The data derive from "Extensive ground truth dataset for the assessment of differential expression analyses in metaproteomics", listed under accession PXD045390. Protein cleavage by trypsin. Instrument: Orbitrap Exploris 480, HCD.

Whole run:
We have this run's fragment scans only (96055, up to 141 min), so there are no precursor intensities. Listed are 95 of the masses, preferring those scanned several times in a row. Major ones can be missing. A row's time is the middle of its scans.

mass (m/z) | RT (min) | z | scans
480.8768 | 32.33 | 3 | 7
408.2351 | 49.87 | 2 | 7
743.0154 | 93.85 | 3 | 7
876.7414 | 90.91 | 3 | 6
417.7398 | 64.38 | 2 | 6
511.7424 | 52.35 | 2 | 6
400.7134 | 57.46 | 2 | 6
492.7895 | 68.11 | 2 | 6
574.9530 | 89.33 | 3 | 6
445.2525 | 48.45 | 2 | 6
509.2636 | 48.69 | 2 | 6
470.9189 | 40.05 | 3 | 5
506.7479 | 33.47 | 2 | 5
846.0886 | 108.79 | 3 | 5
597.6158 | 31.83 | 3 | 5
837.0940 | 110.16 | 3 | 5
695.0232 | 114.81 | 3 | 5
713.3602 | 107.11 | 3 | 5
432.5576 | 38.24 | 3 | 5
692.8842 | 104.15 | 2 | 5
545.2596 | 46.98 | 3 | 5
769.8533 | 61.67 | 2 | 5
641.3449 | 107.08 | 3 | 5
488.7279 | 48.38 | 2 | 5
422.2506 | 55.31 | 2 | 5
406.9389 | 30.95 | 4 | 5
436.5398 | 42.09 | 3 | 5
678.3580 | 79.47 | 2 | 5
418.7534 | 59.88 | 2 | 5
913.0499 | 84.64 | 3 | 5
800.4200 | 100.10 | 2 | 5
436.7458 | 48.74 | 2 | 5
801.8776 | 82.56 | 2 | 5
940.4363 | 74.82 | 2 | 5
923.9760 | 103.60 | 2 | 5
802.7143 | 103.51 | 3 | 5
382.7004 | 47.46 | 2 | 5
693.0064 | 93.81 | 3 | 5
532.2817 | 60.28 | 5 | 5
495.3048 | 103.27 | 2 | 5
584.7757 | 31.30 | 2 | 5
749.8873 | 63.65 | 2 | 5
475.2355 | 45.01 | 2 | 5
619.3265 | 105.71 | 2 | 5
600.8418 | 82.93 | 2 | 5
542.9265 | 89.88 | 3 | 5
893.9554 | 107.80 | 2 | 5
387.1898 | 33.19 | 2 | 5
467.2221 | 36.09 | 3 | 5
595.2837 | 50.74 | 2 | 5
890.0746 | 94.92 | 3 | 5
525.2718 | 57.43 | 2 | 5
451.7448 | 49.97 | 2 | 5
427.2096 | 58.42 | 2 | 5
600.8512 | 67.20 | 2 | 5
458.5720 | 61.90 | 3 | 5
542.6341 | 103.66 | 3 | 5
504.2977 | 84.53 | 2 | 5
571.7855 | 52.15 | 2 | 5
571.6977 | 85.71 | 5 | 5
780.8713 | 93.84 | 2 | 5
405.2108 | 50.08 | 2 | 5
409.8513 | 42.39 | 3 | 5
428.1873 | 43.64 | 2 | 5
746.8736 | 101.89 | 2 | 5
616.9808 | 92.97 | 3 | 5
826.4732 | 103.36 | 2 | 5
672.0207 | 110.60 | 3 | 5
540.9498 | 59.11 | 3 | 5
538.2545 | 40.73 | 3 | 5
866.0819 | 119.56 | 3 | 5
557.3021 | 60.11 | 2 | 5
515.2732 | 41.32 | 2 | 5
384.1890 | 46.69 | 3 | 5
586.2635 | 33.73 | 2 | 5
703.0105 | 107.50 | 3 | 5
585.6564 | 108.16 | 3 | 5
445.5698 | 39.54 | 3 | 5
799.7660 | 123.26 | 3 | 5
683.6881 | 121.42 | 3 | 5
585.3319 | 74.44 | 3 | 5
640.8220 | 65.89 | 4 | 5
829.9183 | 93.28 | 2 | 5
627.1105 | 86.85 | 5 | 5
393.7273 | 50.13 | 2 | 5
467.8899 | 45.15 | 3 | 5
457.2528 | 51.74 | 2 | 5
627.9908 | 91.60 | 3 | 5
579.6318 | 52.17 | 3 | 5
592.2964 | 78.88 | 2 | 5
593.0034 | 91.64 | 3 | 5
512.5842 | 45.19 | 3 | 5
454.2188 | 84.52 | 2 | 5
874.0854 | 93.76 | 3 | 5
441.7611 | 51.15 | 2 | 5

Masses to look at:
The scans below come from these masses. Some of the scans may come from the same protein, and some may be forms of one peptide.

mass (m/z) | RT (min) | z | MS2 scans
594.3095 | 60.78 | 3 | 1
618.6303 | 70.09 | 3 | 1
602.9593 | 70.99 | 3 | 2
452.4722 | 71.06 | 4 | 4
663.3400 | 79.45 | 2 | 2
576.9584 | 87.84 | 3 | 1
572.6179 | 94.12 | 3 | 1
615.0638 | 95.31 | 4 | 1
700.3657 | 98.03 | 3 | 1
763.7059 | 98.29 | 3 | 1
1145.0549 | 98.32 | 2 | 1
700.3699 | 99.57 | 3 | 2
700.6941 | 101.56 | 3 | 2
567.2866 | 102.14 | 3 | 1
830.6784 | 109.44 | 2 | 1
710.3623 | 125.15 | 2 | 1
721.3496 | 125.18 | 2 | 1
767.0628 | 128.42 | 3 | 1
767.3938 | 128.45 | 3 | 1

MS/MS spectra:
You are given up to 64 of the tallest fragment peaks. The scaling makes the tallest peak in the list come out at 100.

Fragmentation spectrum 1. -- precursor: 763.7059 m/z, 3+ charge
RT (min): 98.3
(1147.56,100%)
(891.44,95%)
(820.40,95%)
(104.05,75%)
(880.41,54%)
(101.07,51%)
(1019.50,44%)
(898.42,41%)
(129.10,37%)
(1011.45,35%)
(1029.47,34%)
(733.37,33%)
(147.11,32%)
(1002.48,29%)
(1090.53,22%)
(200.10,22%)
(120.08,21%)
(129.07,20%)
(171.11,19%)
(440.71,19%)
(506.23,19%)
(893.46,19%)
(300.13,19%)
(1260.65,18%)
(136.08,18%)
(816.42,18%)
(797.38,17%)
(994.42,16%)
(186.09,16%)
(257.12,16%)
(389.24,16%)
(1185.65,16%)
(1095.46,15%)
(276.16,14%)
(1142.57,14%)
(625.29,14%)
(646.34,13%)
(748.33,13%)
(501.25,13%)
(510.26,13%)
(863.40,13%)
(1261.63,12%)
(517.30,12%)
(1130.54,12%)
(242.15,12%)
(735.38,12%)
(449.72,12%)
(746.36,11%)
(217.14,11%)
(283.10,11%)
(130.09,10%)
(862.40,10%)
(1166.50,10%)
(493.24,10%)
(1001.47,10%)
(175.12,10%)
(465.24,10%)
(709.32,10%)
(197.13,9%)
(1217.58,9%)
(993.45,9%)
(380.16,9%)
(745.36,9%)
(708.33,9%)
Candidates, best first:
#1 QGNPLDTATMIGAQASSEQLEK - very high, 99%
Protein: Aldehyde dehydrogenase (acoD, Q1MBC7, Rhizobium johnstonii)
Fragment ions:
147.11 y1
276.16 y2
389.24 y3
517.30 y4
646.34 y5
733.37 y6
820.40 y7
891.44 y8
1019.50 y9
1090.53 y10
1147.56 y11
1260.65 y12
186.09 b2
300.13 b3
510.26 b5
625.29 b6
797.38 b8
898.42 b9
1029.47 b10
129.10 y1-H2O
130.09 y1-NH3
1002.48 y9-NH3
501.25 y9-H2O^2
1130.54 y11-NH3
283.10 b3-NH3
380.16 b4-NH3
493.24 b5-NH3
708.33 b7-H2O
709.32 b7-NH3
880.41 b9-H2O
1011.45 b10-H2O
101.07 a1
1001.47 a10
129.07 GA internal
171.11 IG internal
200.10 AQ internal
242.15 QL internal
257.12 GAQ internal
104.05 imm M

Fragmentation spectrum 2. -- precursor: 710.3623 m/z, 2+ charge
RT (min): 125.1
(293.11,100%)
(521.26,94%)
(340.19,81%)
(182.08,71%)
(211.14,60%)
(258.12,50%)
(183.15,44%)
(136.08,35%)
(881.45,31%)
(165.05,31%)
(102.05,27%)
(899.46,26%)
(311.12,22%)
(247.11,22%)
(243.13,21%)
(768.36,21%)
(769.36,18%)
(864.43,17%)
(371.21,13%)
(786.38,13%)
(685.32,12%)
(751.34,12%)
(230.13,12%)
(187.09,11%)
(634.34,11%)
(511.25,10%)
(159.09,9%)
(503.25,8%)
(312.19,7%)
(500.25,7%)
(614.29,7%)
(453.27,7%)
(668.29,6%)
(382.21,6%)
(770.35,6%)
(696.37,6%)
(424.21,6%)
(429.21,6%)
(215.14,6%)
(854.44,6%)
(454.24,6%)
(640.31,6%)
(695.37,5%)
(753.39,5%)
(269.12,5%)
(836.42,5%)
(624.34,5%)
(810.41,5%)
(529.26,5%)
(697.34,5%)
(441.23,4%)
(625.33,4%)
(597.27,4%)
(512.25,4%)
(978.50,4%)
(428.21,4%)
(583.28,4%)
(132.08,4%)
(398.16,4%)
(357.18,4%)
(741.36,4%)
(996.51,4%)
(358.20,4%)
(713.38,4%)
Candidates, best first:
#1 AWLENATLPLEY - very high, 99%
Protein: Aminopeptidase (RL3284, Q1ME54, Rhizobium johnstonii)
Fragment ions:
182.08 y1
311.12 y2
424.21 y3
521.26 y4
634.34 y5
258.12 b2
371.21 b3
500.25 b4
614.29 b5
685.32 b6
786.38 b7
899.46 b8
996.51 b9
293.11 y2-H2O
503.25 y4-H2O
768.36 b7-H2O
769.36 b7-NH3
881.45 b8-H2O
978.50 b9-H2O
230.13 a2
183.15 LP-CO internal
211.14 LP internal
215.14 TL internal
243.13 LE internal
312.19 TLP internal
340.19 PLE internal
357.18 LEN internal
428.21 LENA internal
429.21 WLE internal
453.27 LPLE internal
102.05 imm E
136.08 imm Y
159.09 imm W

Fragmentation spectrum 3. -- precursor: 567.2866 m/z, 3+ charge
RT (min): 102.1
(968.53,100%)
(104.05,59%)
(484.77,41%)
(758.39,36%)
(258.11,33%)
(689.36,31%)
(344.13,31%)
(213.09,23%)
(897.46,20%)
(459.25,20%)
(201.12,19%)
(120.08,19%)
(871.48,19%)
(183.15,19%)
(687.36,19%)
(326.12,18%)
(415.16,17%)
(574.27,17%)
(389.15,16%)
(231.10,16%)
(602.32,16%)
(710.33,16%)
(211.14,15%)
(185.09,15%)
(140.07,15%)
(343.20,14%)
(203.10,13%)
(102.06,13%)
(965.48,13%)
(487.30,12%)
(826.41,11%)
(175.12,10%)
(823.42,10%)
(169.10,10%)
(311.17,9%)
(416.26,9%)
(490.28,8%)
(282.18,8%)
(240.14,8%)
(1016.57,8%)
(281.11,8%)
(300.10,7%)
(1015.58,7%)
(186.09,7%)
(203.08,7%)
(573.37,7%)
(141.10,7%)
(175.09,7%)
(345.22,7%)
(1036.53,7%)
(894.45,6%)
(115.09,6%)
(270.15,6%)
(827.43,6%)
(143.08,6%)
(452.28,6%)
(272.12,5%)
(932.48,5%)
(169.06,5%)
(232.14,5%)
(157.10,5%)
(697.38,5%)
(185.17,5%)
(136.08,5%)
Candidates, best first:
#1 ETMAADIPLAIDHFR - very high, 99%
Protein: Aldehyde dehydrogenase (acoD, Q1MBC7, Rhizobium johnstonii)
Fragment ions:
175.12 y1
459.25 y3
574.27 y4
687.36 y5
758.39 y6
871.48 y7
968.53 y8
484.77 y8^2
231.10 b2
213.09 b2-H2O
344.13 b3-H2O
415.16 b4-H2O
102.06 a1
203.10 a2
115.09 AA-CO internal
143.08 AA internal
175.09 MA-CO internal
183.15 IP-CO internal
203.08 MA internal
211.14 IP internal
258.11 AAD internal
282.18 PLA internal
389.15 MAAD internal
104.05 imm M
120.08 imm F
Further peaks fit a co-eluting peptide: RPGWSLEALSDAALGR (3+), giving y2 232.14, y3 345.22, y4 416.26, y5 487.30, y6 602.32, y7 689.36, b6 697.38, b8 897.46

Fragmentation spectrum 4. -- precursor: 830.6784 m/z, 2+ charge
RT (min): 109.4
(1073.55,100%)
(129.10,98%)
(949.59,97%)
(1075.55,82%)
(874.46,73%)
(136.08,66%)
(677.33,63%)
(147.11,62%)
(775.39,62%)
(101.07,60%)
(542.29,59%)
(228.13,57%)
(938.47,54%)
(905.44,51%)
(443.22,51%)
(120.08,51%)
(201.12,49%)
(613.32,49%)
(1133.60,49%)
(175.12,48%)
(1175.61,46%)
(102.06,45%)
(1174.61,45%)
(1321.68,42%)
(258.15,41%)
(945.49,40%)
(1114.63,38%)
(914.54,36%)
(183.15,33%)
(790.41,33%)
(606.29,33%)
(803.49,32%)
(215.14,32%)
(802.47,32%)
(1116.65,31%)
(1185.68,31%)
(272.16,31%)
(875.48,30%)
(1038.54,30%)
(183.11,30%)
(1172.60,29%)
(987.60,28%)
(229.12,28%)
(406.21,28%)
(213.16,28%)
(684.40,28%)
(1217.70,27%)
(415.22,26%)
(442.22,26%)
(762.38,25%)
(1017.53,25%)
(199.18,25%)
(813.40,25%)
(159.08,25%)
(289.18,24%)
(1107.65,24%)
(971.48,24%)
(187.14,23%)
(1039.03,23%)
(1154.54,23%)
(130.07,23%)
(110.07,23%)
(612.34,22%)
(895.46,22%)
Candidates, best first: no reliable match

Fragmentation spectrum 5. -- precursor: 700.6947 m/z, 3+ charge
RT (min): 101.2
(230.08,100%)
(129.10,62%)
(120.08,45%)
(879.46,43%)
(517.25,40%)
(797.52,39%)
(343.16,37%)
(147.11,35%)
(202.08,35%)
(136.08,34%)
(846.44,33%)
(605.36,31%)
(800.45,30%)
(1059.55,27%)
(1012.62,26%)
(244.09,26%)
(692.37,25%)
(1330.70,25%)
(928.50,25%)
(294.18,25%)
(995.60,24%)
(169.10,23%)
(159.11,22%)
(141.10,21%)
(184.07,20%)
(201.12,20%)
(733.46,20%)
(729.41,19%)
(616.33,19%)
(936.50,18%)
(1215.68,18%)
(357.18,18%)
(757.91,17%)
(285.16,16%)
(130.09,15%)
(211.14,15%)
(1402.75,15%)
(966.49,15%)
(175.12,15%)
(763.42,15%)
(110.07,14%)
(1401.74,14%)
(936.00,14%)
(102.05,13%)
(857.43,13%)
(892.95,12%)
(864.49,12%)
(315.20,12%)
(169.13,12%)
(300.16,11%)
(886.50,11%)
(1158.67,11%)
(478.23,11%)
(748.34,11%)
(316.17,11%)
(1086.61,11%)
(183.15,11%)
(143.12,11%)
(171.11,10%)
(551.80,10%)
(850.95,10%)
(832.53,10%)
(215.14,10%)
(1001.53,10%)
Candidates, best first:
#1 NDLGGELAN(deam)GYYVKPTIFK - very high, 99%
Protein: Aldehyde dehydrogenase (acoD, Q1MBC7, Rhizobium johnstonii)
Fragment ions:
147.11 y1
294.18 y2
605.36 y5
733.46 y6
832.53 y7
995.60 y8
1158.67 y9
1215.68 y10
1330.70 y11
1401.74 y12
757.91 y13^2
850.95 y15^2
879.46 y16^2
936.00 y17^2
230.08 b2
343.16 b3
129.10 y1-H2O
130.09 y1-NH3
692.37 y12-H2O^2
202.08 a2
143.12 LG-CO internal
171.11 LG internal
215.14 TI internal
244.09 GGE internal
300.16 GEL internal
357.18 LGGE internal
102.05 imm E
120.08 imm F
136.08 imm Y
936.50 y17^2 isotope
1402.75 y12 isotope

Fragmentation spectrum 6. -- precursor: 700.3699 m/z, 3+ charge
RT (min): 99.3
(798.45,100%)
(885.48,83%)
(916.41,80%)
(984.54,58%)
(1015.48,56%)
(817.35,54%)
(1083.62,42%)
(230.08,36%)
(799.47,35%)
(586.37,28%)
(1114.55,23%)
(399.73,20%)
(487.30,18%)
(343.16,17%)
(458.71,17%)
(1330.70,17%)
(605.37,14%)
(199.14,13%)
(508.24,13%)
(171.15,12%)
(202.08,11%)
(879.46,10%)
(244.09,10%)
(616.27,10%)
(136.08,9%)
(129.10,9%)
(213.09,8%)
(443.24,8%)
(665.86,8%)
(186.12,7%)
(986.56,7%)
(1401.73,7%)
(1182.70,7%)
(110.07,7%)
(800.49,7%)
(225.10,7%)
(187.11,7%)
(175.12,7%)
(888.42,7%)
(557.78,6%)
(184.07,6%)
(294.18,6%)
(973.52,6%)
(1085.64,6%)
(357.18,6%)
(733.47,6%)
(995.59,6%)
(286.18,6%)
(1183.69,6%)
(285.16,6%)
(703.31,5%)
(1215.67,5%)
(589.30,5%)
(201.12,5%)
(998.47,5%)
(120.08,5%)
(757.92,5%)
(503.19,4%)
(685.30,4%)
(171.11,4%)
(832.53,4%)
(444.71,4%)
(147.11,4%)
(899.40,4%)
Candidates, best first:
#1 SHYDLSNVVVVSPDVGGVVR picked at isotope +1 - high, 90%
Protein: Ribose-phosphate pyrophosphokinase (prs, Q1MDM1, Rhizobium johnstonii)
Fragment ions:
175.12 y1
487.30 y5
586.37 y6
798.45 y8
399.73 y8^2
885.48 y9
443.24 y9^2
984.54 y10
1083.62 y11
225.10 b2
503.19 b4
616.27 b5
703.31 b6
817.35 b7
916.41 b8
458.71 b8^2
1015.48 b9
508.24 b9^2
1114.55 b10
557.78 b10^2
888.42 a8
171.15 VV-CO internal
184.07 SN-H2O internal
187.11 VS internal
199.14 VV internal
201.12 LS internal
202.08 SN internal
213.09 PD internal
286.18 VVS internal
110.07 imm H
136.08 imm Y

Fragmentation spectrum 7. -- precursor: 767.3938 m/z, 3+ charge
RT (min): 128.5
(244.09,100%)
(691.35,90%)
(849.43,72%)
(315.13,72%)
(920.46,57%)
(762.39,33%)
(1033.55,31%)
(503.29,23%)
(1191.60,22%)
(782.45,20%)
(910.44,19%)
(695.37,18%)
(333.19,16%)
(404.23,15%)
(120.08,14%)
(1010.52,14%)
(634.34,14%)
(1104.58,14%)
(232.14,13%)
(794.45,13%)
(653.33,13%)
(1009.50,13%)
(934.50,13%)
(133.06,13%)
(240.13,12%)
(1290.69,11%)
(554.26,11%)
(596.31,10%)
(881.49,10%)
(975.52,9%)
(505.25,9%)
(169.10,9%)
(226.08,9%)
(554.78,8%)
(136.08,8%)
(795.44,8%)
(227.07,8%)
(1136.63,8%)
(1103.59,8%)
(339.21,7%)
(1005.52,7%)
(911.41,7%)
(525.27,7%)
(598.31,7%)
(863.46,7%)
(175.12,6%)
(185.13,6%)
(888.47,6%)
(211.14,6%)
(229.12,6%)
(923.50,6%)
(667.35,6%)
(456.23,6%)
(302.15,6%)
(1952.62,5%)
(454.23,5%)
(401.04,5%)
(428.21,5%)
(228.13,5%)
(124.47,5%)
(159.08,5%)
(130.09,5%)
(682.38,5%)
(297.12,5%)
Candidates, best first:
#1 DQAPAAVDAAVVSALASAGMVATGR picked at isotope +1 - very high, 99%
Protein: Indoleacetamide hydrolase (pRL120136, Q1M4W9, Rhizobium johnstonii)
Fragment ions:
175.12 y1
232.14 y2
333.19 y3
404.23 y4
503.29 y5
634.34 y6
691.35 y7
762.39 y8
849.43 y9
920.46 y10
1033.55 y11
1104.58 y12
1191.60 y13
596.31 y13^2
1290.69 y14
695.37 y15^2
244.09 b2
315.13 b3
554.26 b6
653.33 b7
910.44 b10
1009.50 b11
226.08 b2-H2O
227.07 b2-NH3
297.12 b3-H2O
159.08 SA internal
169.10 AP internal
185.13 AL internal
240.13 APA internal
302.15 MVA internal
339.21 PAAV internal
525.27 PAAVDA internal

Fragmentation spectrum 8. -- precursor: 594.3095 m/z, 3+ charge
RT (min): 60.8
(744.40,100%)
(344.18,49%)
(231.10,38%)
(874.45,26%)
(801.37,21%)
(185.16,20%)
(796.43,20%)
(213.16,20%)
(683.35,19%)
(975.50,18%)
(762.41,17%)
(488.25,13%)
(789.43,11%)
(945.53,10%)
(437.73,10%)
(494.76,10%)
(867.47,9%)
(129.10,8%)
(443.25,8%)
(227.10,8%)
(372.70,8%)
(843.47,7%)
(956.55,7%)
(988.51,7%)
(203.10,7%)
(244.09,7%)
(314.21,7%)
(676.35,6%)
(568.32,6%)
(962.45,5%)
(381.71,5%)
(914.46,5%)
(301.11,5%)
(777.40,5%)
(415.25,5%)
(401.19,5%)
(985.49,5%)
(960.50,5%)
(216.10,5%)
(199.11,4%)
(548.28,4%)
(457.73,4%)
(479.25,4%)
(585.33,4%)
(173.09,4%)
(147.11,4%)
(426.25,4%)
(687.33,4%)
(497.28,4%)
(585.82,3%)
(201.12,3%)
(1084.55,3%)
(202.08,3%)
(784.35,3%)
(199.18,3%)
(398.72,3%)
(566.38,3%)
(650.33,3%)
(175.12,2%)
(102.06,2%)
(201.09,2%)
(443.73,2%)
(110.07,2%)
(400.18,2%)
Candidates, best first:
#1 SNEKDINLALDAAHAAK - very high, 99%
Protein: Aldehyde dehydrogenase (acoD, Q1MBC7, Rhizobium johnstonii)
Fragment ions:
147.11 y1
426.25 y4
497.28 y5
568.32 y6
683.35 y7
796.43 y8
398.72 y8^2
867.47 y9
202.08 b2
687.33 b6
801.37 b7
401.19 b7^2
914.46 b8
457.73 b8^2
985.49 b9
129.10 y1-H2O
201.12 y2-NH3
784.35 b7-NH3
102.06 imm E
110.07 imm H
Further peaks fit a co-eluting peptide: TELVPVTSANR (2+), giving y1 175.12, b2 231.10, b3 344.18, b4 443.25, y5 548.28, y7 744.40, y8 843.47, y9 956.55

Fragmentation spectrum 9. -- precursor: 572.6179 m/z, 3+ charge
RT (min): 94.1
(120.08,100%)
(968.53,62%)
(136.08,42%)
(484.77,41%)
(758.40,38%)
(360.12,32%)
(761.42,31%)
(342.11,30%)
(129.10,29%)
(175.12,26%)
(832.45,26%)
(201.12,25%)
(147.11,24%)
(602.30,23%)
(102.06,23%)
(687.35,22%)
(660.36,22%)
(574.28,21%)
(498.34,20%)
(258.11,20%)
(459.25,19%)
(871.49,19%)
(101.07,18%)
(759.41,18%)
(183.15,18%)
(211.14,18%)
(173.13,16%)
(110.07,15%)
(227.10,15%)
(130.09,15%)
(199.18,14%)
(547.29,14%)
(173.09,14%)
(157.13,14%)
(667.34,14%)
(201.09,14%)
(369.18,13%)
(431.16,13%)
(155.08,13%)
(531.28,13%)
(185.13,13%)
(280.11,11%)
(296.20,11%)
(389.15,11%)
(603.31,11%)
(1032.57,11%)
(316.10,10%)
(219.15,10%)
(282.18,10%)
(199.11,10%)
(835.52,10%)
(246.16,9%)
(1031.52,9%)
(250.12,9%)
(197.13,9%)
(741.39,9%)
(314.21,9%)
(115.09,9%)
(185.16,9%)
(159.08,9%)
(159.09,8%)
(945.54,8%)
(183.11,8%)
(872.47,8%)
Compared with scan 3, the neutral mass is about 15.99 Da heavier. Recurring here: scan 3's y1, y3, y4, y5, y6, y7, y8 and y8^2.
Candidates, best first:
#1 ETM(ox)AADIPLAIDHFR - very high, 99%
Protein: Aldehyde dehydrogenase (acoD, Q1MBC7, Rhizobium johnstonii)
Fragment ions:
175.12 y1
459.25 y3
574.28 y4
687.35 y5
758.40 y6
871.49 y7
968.53 y8
484.77 y8^2
360.12 b3-H2O
431.16 b4-H2O
102.06 a1
258.11 AAD internal
282.18 PLA internal
110.07 imm H
120.08 imm F

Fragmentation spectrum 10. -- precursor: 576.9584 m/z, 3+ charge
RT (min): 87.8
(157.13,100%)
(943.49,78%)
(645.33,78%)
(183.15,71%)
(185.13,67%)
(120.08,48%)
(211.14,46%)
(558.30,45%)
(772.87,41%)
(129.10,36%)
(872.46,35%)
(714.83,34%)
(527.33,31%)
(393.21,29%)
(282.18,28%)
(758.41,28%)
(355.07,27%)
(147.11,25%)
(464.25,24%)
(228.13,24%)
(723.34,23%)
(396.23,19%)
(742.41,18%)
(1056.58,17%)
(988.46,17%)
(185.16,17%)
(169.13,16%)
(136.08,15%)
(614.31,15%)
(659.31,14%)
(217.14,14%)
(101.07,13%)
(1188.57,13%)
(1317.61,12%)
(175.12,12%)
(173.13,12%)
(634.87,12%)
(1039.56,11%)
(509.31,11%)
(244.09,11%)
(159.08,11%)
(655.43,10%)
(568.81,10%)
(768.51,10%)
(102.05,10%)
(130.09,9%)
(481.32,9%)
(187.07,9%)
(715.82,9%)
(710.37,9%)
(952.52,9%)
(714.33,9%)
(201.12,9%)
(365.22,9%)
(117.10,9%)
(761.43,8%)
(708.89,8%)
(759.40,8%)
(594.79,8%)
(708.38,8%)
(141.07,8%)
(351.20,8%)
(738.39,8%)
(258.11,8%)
Candidates, best first:
#1 ALVQESIYDRFMEK - very high, 99%
Protein: Aldehyde dehydrogenase (acoD, Q1MBC7, Rhizobium johnstonii)
Fragment ions:
147.11 y1
710.37 y5
988.46 y7
1188.57 y9
594.79 y9^2
1317.61 y10
659.31 y10^2
723.34 y11^2
772.87 y12^2
185.13 b2
129.10 y1-H2O
130.09 y1-NH3
714.33 y11-H2O^2
714.83 y11-NH3^2
157.13 a2
101.07 imm Q
102.05 imm E
120.08 imm F
136.08 imm Y

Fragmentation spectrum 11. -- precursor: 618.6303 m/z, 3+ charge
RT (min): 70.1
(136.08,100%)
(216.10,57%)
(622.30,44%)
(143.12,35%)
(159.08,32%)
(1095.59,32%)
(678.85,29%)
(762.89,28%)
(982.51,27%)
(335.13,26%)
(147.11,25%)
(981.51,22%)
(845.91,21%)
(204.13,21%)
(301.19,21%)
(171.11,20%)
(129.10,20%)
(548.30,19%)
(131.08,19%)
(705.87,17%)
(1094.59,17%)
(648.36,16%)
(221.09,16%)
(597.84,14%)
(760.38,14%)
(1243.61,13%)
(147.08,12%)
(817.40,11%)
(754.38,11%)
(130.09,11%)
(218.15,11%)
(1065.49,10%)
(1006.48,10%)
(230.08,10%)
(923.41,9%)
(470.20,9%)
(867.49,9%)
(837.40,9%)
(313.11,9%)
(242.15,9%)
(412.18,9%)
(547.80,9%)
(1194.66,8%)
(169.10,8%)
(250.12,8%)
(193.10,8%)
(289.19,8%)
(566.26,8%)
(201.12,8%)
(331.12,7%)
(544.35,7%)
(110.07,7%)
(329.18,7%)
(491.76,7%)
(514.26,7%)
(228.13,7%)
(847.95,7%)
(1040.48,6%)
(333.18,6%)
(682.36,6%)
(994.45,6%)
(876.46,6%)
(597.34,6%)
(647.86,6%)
Candidates, best first:
#1 YGNYIGGEWREPVEGK - very high, 99%
Protein: Aldehyde dehydrogenase (acoD, Q1MBC7, Rhizobium johnstonii)
Fragment ions:
147.11 y1
204.13 y2
333.18 y3
1243.61 y11
622.30 y11^2
678.85 y12^2
760.38 y13^2
817.40 y14^2
845.91 y15^2
221.09 b2
335.13 b3
129.10 y1-H2O
130.09 y1-NH3
982.51 y8-H2O
491.76 y8-H2O^2
837.40 y15-NH3^2
193.10 a2
228.13 IGG internal
136.08 imm Y
Further peaks fit a co-eluting peptide: TGGLNDTVIDANHAALAAK (3+), giving b2 159.08, b3 216.10, y2 218.15, y3 289.19, b4 329.18, y10 981.51, y11 1094.59

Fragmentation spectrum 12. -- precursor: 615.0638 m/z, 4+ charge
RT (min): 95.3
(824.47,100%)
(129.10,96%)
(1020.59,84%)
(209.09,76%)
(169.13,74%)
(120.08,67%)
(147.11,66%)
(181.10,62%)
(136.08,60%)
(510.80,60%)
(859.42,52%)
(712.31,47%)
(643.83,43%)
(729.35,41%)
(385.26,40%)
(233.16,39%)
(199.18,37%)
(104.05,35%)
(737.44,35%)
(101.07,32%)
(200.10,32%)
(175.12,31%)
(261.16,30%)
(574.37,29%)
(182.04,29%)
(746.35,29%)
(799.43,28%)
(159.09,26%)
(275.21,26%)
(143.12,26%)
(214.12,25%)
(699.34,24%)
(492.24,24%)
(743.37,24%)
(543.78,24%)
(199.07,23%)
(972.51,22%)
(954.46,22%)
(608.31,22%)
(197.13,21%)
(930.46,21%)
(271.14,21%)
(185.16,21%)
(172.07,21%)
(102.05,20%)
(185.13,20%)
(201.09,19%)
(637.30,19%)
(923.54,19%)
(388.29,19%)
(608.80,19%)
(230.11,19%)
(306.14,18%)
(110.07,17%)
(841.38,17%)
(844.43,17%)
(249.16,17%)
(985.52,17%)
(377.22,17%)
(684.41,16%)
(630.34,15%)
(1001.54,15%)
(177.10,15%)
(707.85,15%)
Candidates, best first:
#1 MEDKLELLAQAETWDNGKPIR - very high, 99%
Protein: Aldehyde dehydrogenase (acoD, Q1MBC7, Rhizobium johnstonii)
Fragment ions:
175.12 y1
385.26 y3
684.41 y6
799.43 y7
985.52 y8
543.78 y9^2
608.31 y10^2
643.83 y11^2
707.85 y12^2
743.37 y13^2
746.35 b6
859.42 b7
972.51 b8
699.34 y12-NH3^2
271.14 AQA internal
101.07 imm Q
102.05 imm E
104.05 imm M
159.09 imm W

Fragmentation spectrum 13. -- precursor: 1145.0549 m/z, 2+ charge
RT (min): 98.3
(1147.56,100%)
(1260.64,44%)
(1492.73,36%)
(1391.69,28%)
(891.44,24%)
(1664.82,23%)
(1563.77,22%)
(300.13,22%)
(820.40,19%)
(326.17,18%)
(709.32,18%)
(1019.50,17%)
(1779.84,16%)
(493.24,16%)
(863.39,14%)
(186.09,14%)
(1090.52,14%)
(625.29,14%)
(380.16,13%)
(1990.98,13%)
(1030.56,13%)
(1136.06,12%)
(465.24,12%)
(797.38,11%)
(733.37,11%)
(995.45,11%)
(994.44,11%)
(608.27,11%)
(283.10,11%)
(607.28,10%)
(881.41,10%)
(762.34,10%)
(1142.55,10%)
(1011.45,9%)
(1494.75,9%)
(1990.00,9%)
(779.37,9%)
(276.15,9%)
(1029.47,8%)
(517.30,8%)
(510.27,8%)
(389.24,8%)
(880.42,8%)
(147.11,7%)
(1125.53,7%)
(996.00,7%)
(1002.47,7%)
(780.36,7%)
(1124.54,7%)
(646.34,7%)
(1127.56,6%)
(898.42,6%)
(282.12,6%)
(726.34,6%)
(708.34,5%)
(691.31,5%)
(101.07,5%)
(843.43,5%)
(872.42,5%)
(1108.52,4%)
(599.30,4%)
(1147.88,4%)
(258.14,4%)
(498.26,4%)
Same neutral mass as scan 1, at another charge and at about the same time. Shared peaks include that scan's y5, y6, y7, y8, y9, y10, y11 and y12.
Candidates, best first:
#1 QGNPLDTATMIGAQASSEQLEK - very high, 99%
Protein: Aldehyde dehydrogenase (acoD, Q1MBC7, Rhizobium johnstonii)
Fragment ions:
147.11 y1
276.15 y2
389.24 y3
517.30 y4
646.34 y5
733.37 y6
820.40 y7
891.44 y8
1019.50 y9
1090.52 y10
1147.56 y11
1260.64 y12
1391.69 y13
1492.73 y14
1563.77 y15
1664.82 y16
1779.84 y17
1990.00 y19
186.09 b2
300.13 b3
510.27 b5
625.29 b6
726.34 b7
797.38 b8
898.42 b9
1029.47 b10
1142.55 b11
258.14 y2-H2O
1002.47 y9-NH3
282.12 b3-H2O
283.10 b3-NH3
380.16 b4-NH3
493.24 b5-NH3
607.28 b6-H2O
608.27 b6-NH3
708.34 b7-H2O
709.32 b7-NH3
779.37 b8-H2O
780.36 b8-NH3
880.42 b9-H2O
881.41 b9-NH3
1011.45 b10-H2O
1124.54 b11-H2O
1125.53 b11-NH3
101.07 a1
1136.06 p-H2O^2
326.17 PLD internal
498.26 PLDTA internal
599.30 PLDTAT internal

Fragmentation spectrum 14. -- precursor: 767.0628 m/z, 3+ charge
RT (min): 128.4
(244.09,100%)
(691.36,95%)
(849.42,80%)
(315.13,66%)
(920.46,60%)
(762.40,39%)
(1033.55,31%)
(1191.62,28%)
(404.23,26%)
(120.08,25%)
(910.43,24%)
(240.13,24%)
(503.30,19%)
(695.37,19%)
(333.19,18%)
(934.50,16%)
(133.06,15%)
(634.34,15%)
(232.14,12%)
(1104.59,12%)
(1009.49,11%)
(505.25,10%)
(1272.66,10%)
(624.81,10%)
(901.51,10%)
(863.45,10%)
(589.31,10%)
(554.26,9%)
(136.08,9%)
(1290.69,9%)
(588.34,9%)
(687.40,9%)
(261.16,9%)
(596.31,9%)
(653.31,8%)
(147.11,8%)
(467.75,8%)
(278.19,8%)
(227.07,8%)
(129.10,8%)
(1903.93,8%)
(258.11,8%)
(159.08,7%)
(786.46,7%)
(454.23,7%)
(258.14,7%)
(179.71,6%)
Candidates, best first:
#1 DQAPAAVDAAVVSALASAGMVATGR - very high, 99%
Protein: Indoleacetamide hydrolase (pRL120136, Q1M4W9, Rhizobium johnstonii)
Fragment ions:
232.14 y2
333.19 y3
404.23 y4
503.30 y5
634.34 y6
691.36 y7
762.40 y8
849.42 y9
920.46 y10
1033.55 y11
1104.59 y12
1191.62 y13
596.31 y13^2
1290.69 y14
244.09 b2
315.13 b3
554.26 b6
910.43 b10
1009.49 b11
1272.66 y14-H2O
227.07 b2-NH3
159.08 SA internal
240.13 APA internal
258.11 DAA internal
258.14 VSA internal
454.23 PAAVD internal

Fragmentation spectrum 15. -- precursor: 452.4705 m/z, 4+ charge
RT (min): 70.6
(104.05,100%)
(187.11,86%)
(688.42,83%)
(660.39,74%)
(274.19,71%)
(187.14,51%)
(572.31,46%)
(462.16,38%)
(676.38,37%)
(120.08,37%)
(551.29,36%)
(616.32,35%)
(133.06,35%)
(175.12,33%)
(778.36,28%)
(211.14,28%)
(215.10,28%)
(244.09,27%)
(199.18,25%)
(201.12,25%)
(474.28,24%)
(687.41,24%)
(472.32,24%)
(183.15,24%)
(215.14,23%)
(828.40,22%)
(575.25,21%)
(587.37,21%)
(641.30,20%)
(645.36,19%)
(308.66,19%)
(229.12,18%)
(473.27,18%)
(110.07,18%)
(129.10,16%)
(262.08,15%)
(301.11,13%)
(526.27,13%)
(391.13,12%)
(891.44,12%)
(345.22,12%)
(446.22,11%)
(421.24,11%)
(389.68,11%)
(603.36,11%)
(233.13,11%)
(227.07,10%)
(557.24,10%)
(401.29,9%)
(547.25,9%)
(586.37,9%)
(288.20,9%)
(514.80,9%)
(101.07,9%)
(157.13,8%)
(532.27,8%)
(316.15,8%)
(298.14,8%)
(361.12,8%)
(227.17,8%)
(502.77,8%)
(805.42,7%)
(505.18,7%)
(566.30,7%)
Candidates, best first:
#1 TC(cam)EALMPLIHDHDVR - very high, 99%
Protein: Aminopeptidase (RL3284, Q1ME54, Rhizobium johnstonii)
Fragment ions:
175.12 y1
274.19 y2
526.27 y4
641.30 y5
778.36 y6
389.68 y6^2
891.44 y7
446.22 y7^2
502.77 y8^2
551.29 y9^2
262.08 b2
391.13 b3
462.16 b4
575.25 b5
557.24 b5-H2O
547.25 a5
361.12 C(cam)EA internal
505.18 HDHD internal
104.05 imm M
110.07 imm H

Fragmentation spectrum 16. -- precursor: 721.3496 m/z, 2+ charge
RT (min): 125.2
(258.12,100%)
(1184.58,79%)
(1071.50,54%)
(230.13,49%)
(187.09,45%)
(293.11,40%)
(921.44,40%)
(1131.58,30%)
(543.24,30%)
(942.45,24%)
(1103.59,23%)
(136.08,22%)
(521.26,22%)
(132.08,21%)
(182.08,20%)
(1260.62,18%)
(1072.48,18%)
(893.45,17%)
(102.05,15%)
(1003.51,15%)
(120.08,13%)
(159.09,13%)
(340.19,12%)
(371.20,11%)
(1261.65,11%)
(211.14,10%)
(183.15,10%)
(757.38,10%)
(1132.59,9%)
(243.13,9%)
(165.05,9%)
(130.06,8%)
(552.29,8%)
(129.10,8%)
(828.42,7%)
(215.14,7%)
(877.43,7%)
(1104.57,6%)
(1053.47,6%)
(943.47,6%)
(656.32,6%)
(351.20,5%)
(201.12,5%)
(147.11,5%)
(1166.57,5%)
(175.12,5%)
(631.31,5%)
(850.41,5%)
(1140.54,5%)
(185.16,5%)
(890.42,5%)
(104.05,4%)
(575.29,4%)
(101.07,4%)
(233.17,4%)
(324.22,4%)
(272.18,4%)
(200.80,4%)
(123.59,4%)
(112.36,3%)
Candidates, best first: no reliable match

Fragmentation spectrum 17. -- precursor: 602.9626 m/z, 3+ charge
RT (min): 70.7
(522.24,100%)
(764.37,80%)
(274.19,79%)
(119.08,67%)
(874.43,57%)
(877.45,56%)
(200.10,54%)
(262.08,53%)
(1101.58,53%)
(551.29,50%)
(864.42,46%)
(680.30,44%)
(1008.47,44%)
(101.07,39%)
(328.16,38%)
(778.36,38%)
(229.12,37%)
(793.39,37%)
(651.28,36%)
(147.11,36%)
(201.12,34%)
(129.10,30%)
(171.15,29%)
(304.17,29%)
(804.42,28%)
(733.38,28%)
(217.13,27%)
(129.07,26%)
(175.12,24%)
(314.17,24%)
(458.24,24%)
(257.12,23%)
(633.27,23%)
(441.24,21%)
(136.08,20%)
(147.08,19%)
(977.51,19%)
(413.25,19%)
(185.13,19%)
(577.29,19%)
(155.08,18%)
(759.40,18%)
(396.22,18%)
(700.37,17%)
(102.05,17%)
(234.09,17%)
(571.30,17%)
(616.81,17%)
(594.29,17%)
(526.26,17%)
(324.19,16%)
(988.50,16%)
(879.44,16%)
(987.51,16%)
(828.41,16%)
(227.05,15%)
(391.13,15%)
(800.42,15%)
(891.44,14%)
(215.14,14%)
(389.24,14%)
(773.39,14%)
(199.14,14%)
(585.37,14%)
The same neutral mass as scan 15, in a different charge state and at about the same time. Shared peaks include that scan's b2, b3, y1, y2, y6, y7 and y9^2.
Candidates, best first:
#1 TC(cam)EALMPLIHDHDVR - very high, 99%
Protein: Aminopeptidase (RL3284, Q1ME54, Rhizobium johnstonii)
Fragment ions:
175.12 y1
274.19 y2
778.36 y6
891.44 y7
1101.58 y9
551.29 y9^2
616.81 y10^2
773.39 y13^2
262.08 b2
391.13 b3
234.09 a2
314.17 EAL internal
102.05 imm E
Further peaks fit a co-eluting peptide: AGAQLLEPMM(ox)K (2+), giving b2 129.07, y1 147.11, b3 200.10, b4 328.16, b5 441.24, y4 522.24, y5 651.28, y6 764.37, y7 877.45

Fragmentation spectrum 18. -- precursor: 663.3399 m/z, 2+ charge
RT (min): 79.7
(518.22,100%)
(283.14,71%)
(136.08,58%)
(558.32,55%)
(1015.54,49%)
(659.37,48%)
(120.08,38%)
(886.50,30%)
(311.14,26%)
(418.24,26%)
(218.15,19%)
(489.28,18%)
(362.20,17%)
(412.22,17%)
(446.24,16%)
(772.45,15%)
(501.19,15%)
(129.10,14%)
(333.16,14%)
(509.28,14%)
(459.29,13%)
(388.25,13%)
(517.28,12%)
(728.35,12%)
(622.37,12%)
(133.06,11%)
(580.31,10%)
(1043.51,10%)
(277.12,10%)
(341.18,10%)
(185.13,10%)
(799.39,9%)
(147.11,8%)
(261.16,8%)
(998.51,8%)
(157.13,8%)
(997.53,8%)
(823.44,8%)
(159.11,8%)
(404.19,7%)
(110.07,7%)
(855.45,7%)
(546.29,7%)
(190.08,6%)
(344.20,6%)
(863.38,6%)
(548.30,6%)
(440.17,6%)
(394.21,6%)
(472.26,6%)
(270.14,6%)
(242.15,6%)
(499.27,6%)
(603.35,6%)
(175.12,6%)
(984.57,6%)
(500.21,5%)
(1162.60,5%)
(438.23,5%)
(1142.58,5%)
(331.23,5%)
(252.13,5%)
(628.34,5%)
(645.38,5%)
Candidates, best first:
#1 YFENLTPVTGGK - very high, 99%
Protein: Aldehyde dehydrogenase (acoD, Q1MBC7, Rhizobium johnstonii)
Fragment ions:
147.11 y1
261.16 y3
362.20 y4
558.32 y6
659.37 y7
772.45 y8
886.50 y9
1015.54 y10
1162.60 y11
311.14 b2
129.10 y1-H2O
997.53 y10-H2O
998.51 y10-NH3
499.27 y10-H2O^2
283.14 a2
412.22 PVTGG internal
120.08 imm F
136.08 imm Y
Further peaks fit a co-eluting peptide: SVPTAAAPIPGSSGN (2+), giving y1 133.06, y2 190.08, y3 277.12, y6 518.22, y8 728.35, y9 799.39

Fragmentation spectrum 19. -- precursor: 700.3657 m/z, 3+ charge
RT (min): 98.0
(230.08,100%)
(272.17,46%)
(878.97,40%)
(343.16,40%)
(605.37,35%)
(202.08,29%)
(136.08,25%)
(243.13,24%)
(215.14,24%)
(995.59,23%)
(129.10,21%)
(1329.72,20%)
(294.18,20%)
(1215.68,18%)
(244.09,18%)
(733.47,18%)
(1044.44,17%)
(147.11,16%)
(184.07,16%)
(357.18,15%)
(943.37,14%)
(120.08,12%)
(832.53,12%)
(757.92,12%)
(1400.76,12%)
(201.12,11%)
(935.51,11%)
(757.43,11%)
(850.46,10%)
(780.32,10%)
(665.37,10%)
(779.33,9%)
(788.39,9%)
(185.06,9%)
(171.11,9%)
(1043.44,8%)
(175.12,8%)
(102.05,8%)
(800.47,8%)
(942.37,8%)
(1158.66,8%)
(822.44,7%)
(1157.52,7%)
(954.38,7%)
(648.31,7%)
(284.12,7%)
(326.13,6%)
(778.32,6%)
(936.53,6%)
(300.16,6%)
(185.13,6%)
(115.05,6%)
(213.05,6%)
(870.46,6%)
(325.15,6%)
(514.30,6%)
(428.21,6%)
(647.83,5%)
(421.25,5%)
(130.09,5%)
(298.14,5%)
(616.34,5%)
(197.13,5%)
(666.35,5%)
Relative to scan 5, this peptide measures about 0.99 Da lighter. The peaks in common include scan 5's y1, y2, y5, y6, y7, y8, y9 and y10. Shifted by that mass, divided by the ion's charge: that scan's y11 to 1329.72, y12 to 1400.76, y13^2 to 757.43, y15^2 to 850.46, y16^2 to 878.97.
Candidates, best first:
#1 NDLGGELANGYYVKPTIFK - very high, 99%
Protein: Aldehyde dehydrogenase (acoD, Q1MBC7, Rhizobium johnstonii)
Fragment ions:
147.11 y1
294.18 y2
605.37 y5
733.47 y6
832.53 y7
995.59 y8
1158.66 y9
1215.68 y10
1329.72 y11
665.37 y11^2
1400.76 y12
757.43 y13^2
850.46 y15^2
878.97 y16^2
935.51 y17^2
230.08 b2
343.16 b3
129.10 y1-H2O
130.09 y1-NH3
870.46 y16-NH3^2
213.05 b2-NH3
325.15 b3-H2O
326.13 b3-NH3
202.08 a2
115.05 GG internal
171.11 LG internal
185.13 LA internal
197.13 TI-H2O internal
215.14 TI internal
243.13 EL internal
244.09 GGE internal
300.16 GEL internal
357.18 LGGE internal
428.21 ELAN internal
102.05 imm E
120.08 imm F
136.08 imm Y
757.92 y13^2 isotope

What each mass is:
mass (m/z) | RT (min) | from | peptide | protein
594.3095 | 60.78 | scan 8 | SNEKDINLALDAAHAAK | acoD
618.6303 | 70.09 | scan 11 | YGNYIGGEWREPVEGK | acoD
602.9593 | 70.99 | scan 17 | TC(cam)EALMPLIHDHDVR | Aminopeptidase (Q1ME54)
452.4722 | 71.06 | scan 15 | TC(cam)EALMPLIHDHDVR | Aminopeptidase (Q1ME54)
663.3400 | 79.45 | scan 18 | YFENLTPVTGGK | acoD
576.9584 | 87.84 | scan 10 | ALVQESIYDRFMEK | acoD
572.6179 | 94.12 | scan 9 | ETM(ox)AADIPLAIDHFR | acoD
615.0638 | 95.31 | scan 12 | MEDKLELLAQAETWDNGKPIR | acoD
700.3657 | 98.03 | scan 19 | NDLGGELANGYYVKPTIFK | acoD
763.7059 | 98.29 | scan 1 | QGNPLDTATMIGAQASSEQLEK | acoD
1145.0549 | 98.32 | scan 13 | QGNPLDTATMIGAQASSEQLEK | acoD
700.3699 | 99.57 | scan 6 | SHYDLSNVVVVSPDVGGVVR picked at isotope +1 | prs
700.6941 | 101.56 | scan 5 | NDLGGELAN(deam)GYYVKPTIFK | acoD
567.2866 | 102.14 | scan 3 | ETMAADIPLAIDHFR | acoD
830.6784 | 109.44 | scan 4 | unknown | -
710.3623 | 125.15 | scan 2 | AWLENATLPLEY | Aminopeptidase (Q1ME54)
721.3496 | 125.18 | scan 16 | unknown | -
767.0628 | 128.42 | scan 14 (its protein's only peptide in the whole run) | DQAPAAVDAAVVSALASAGMVATGR | Indoleacetamide hydrolase (Q1M4W9) (rests on one peptide)
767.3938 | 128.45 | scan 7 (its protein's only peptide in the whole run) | DQAPAAVDAAVVSALASAGMVATGR picked at isotope +1 | Indoleacetamide hydrolase (Q1M4W9) (rests on one peptide)

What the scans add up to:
- Scans 1, 3, 5, 8, 9, 10, 11, 12, 13, 18 and 19: 8 peptides of Aldehyde dehydrogenase (acoD, Q1MBC7, Rhizobium johnstonii). These scans cover residues 15-42, 49-65, 87-122, 303-316, 326-347 and 369-387 of its 502 residues.
- Scans 2, 15 and 17: 2 peptides of Aminopeptidase (RL3284, Q1ME54, Rhizobium johnstonii). These scans cover residues 585-611 of its 611 residues.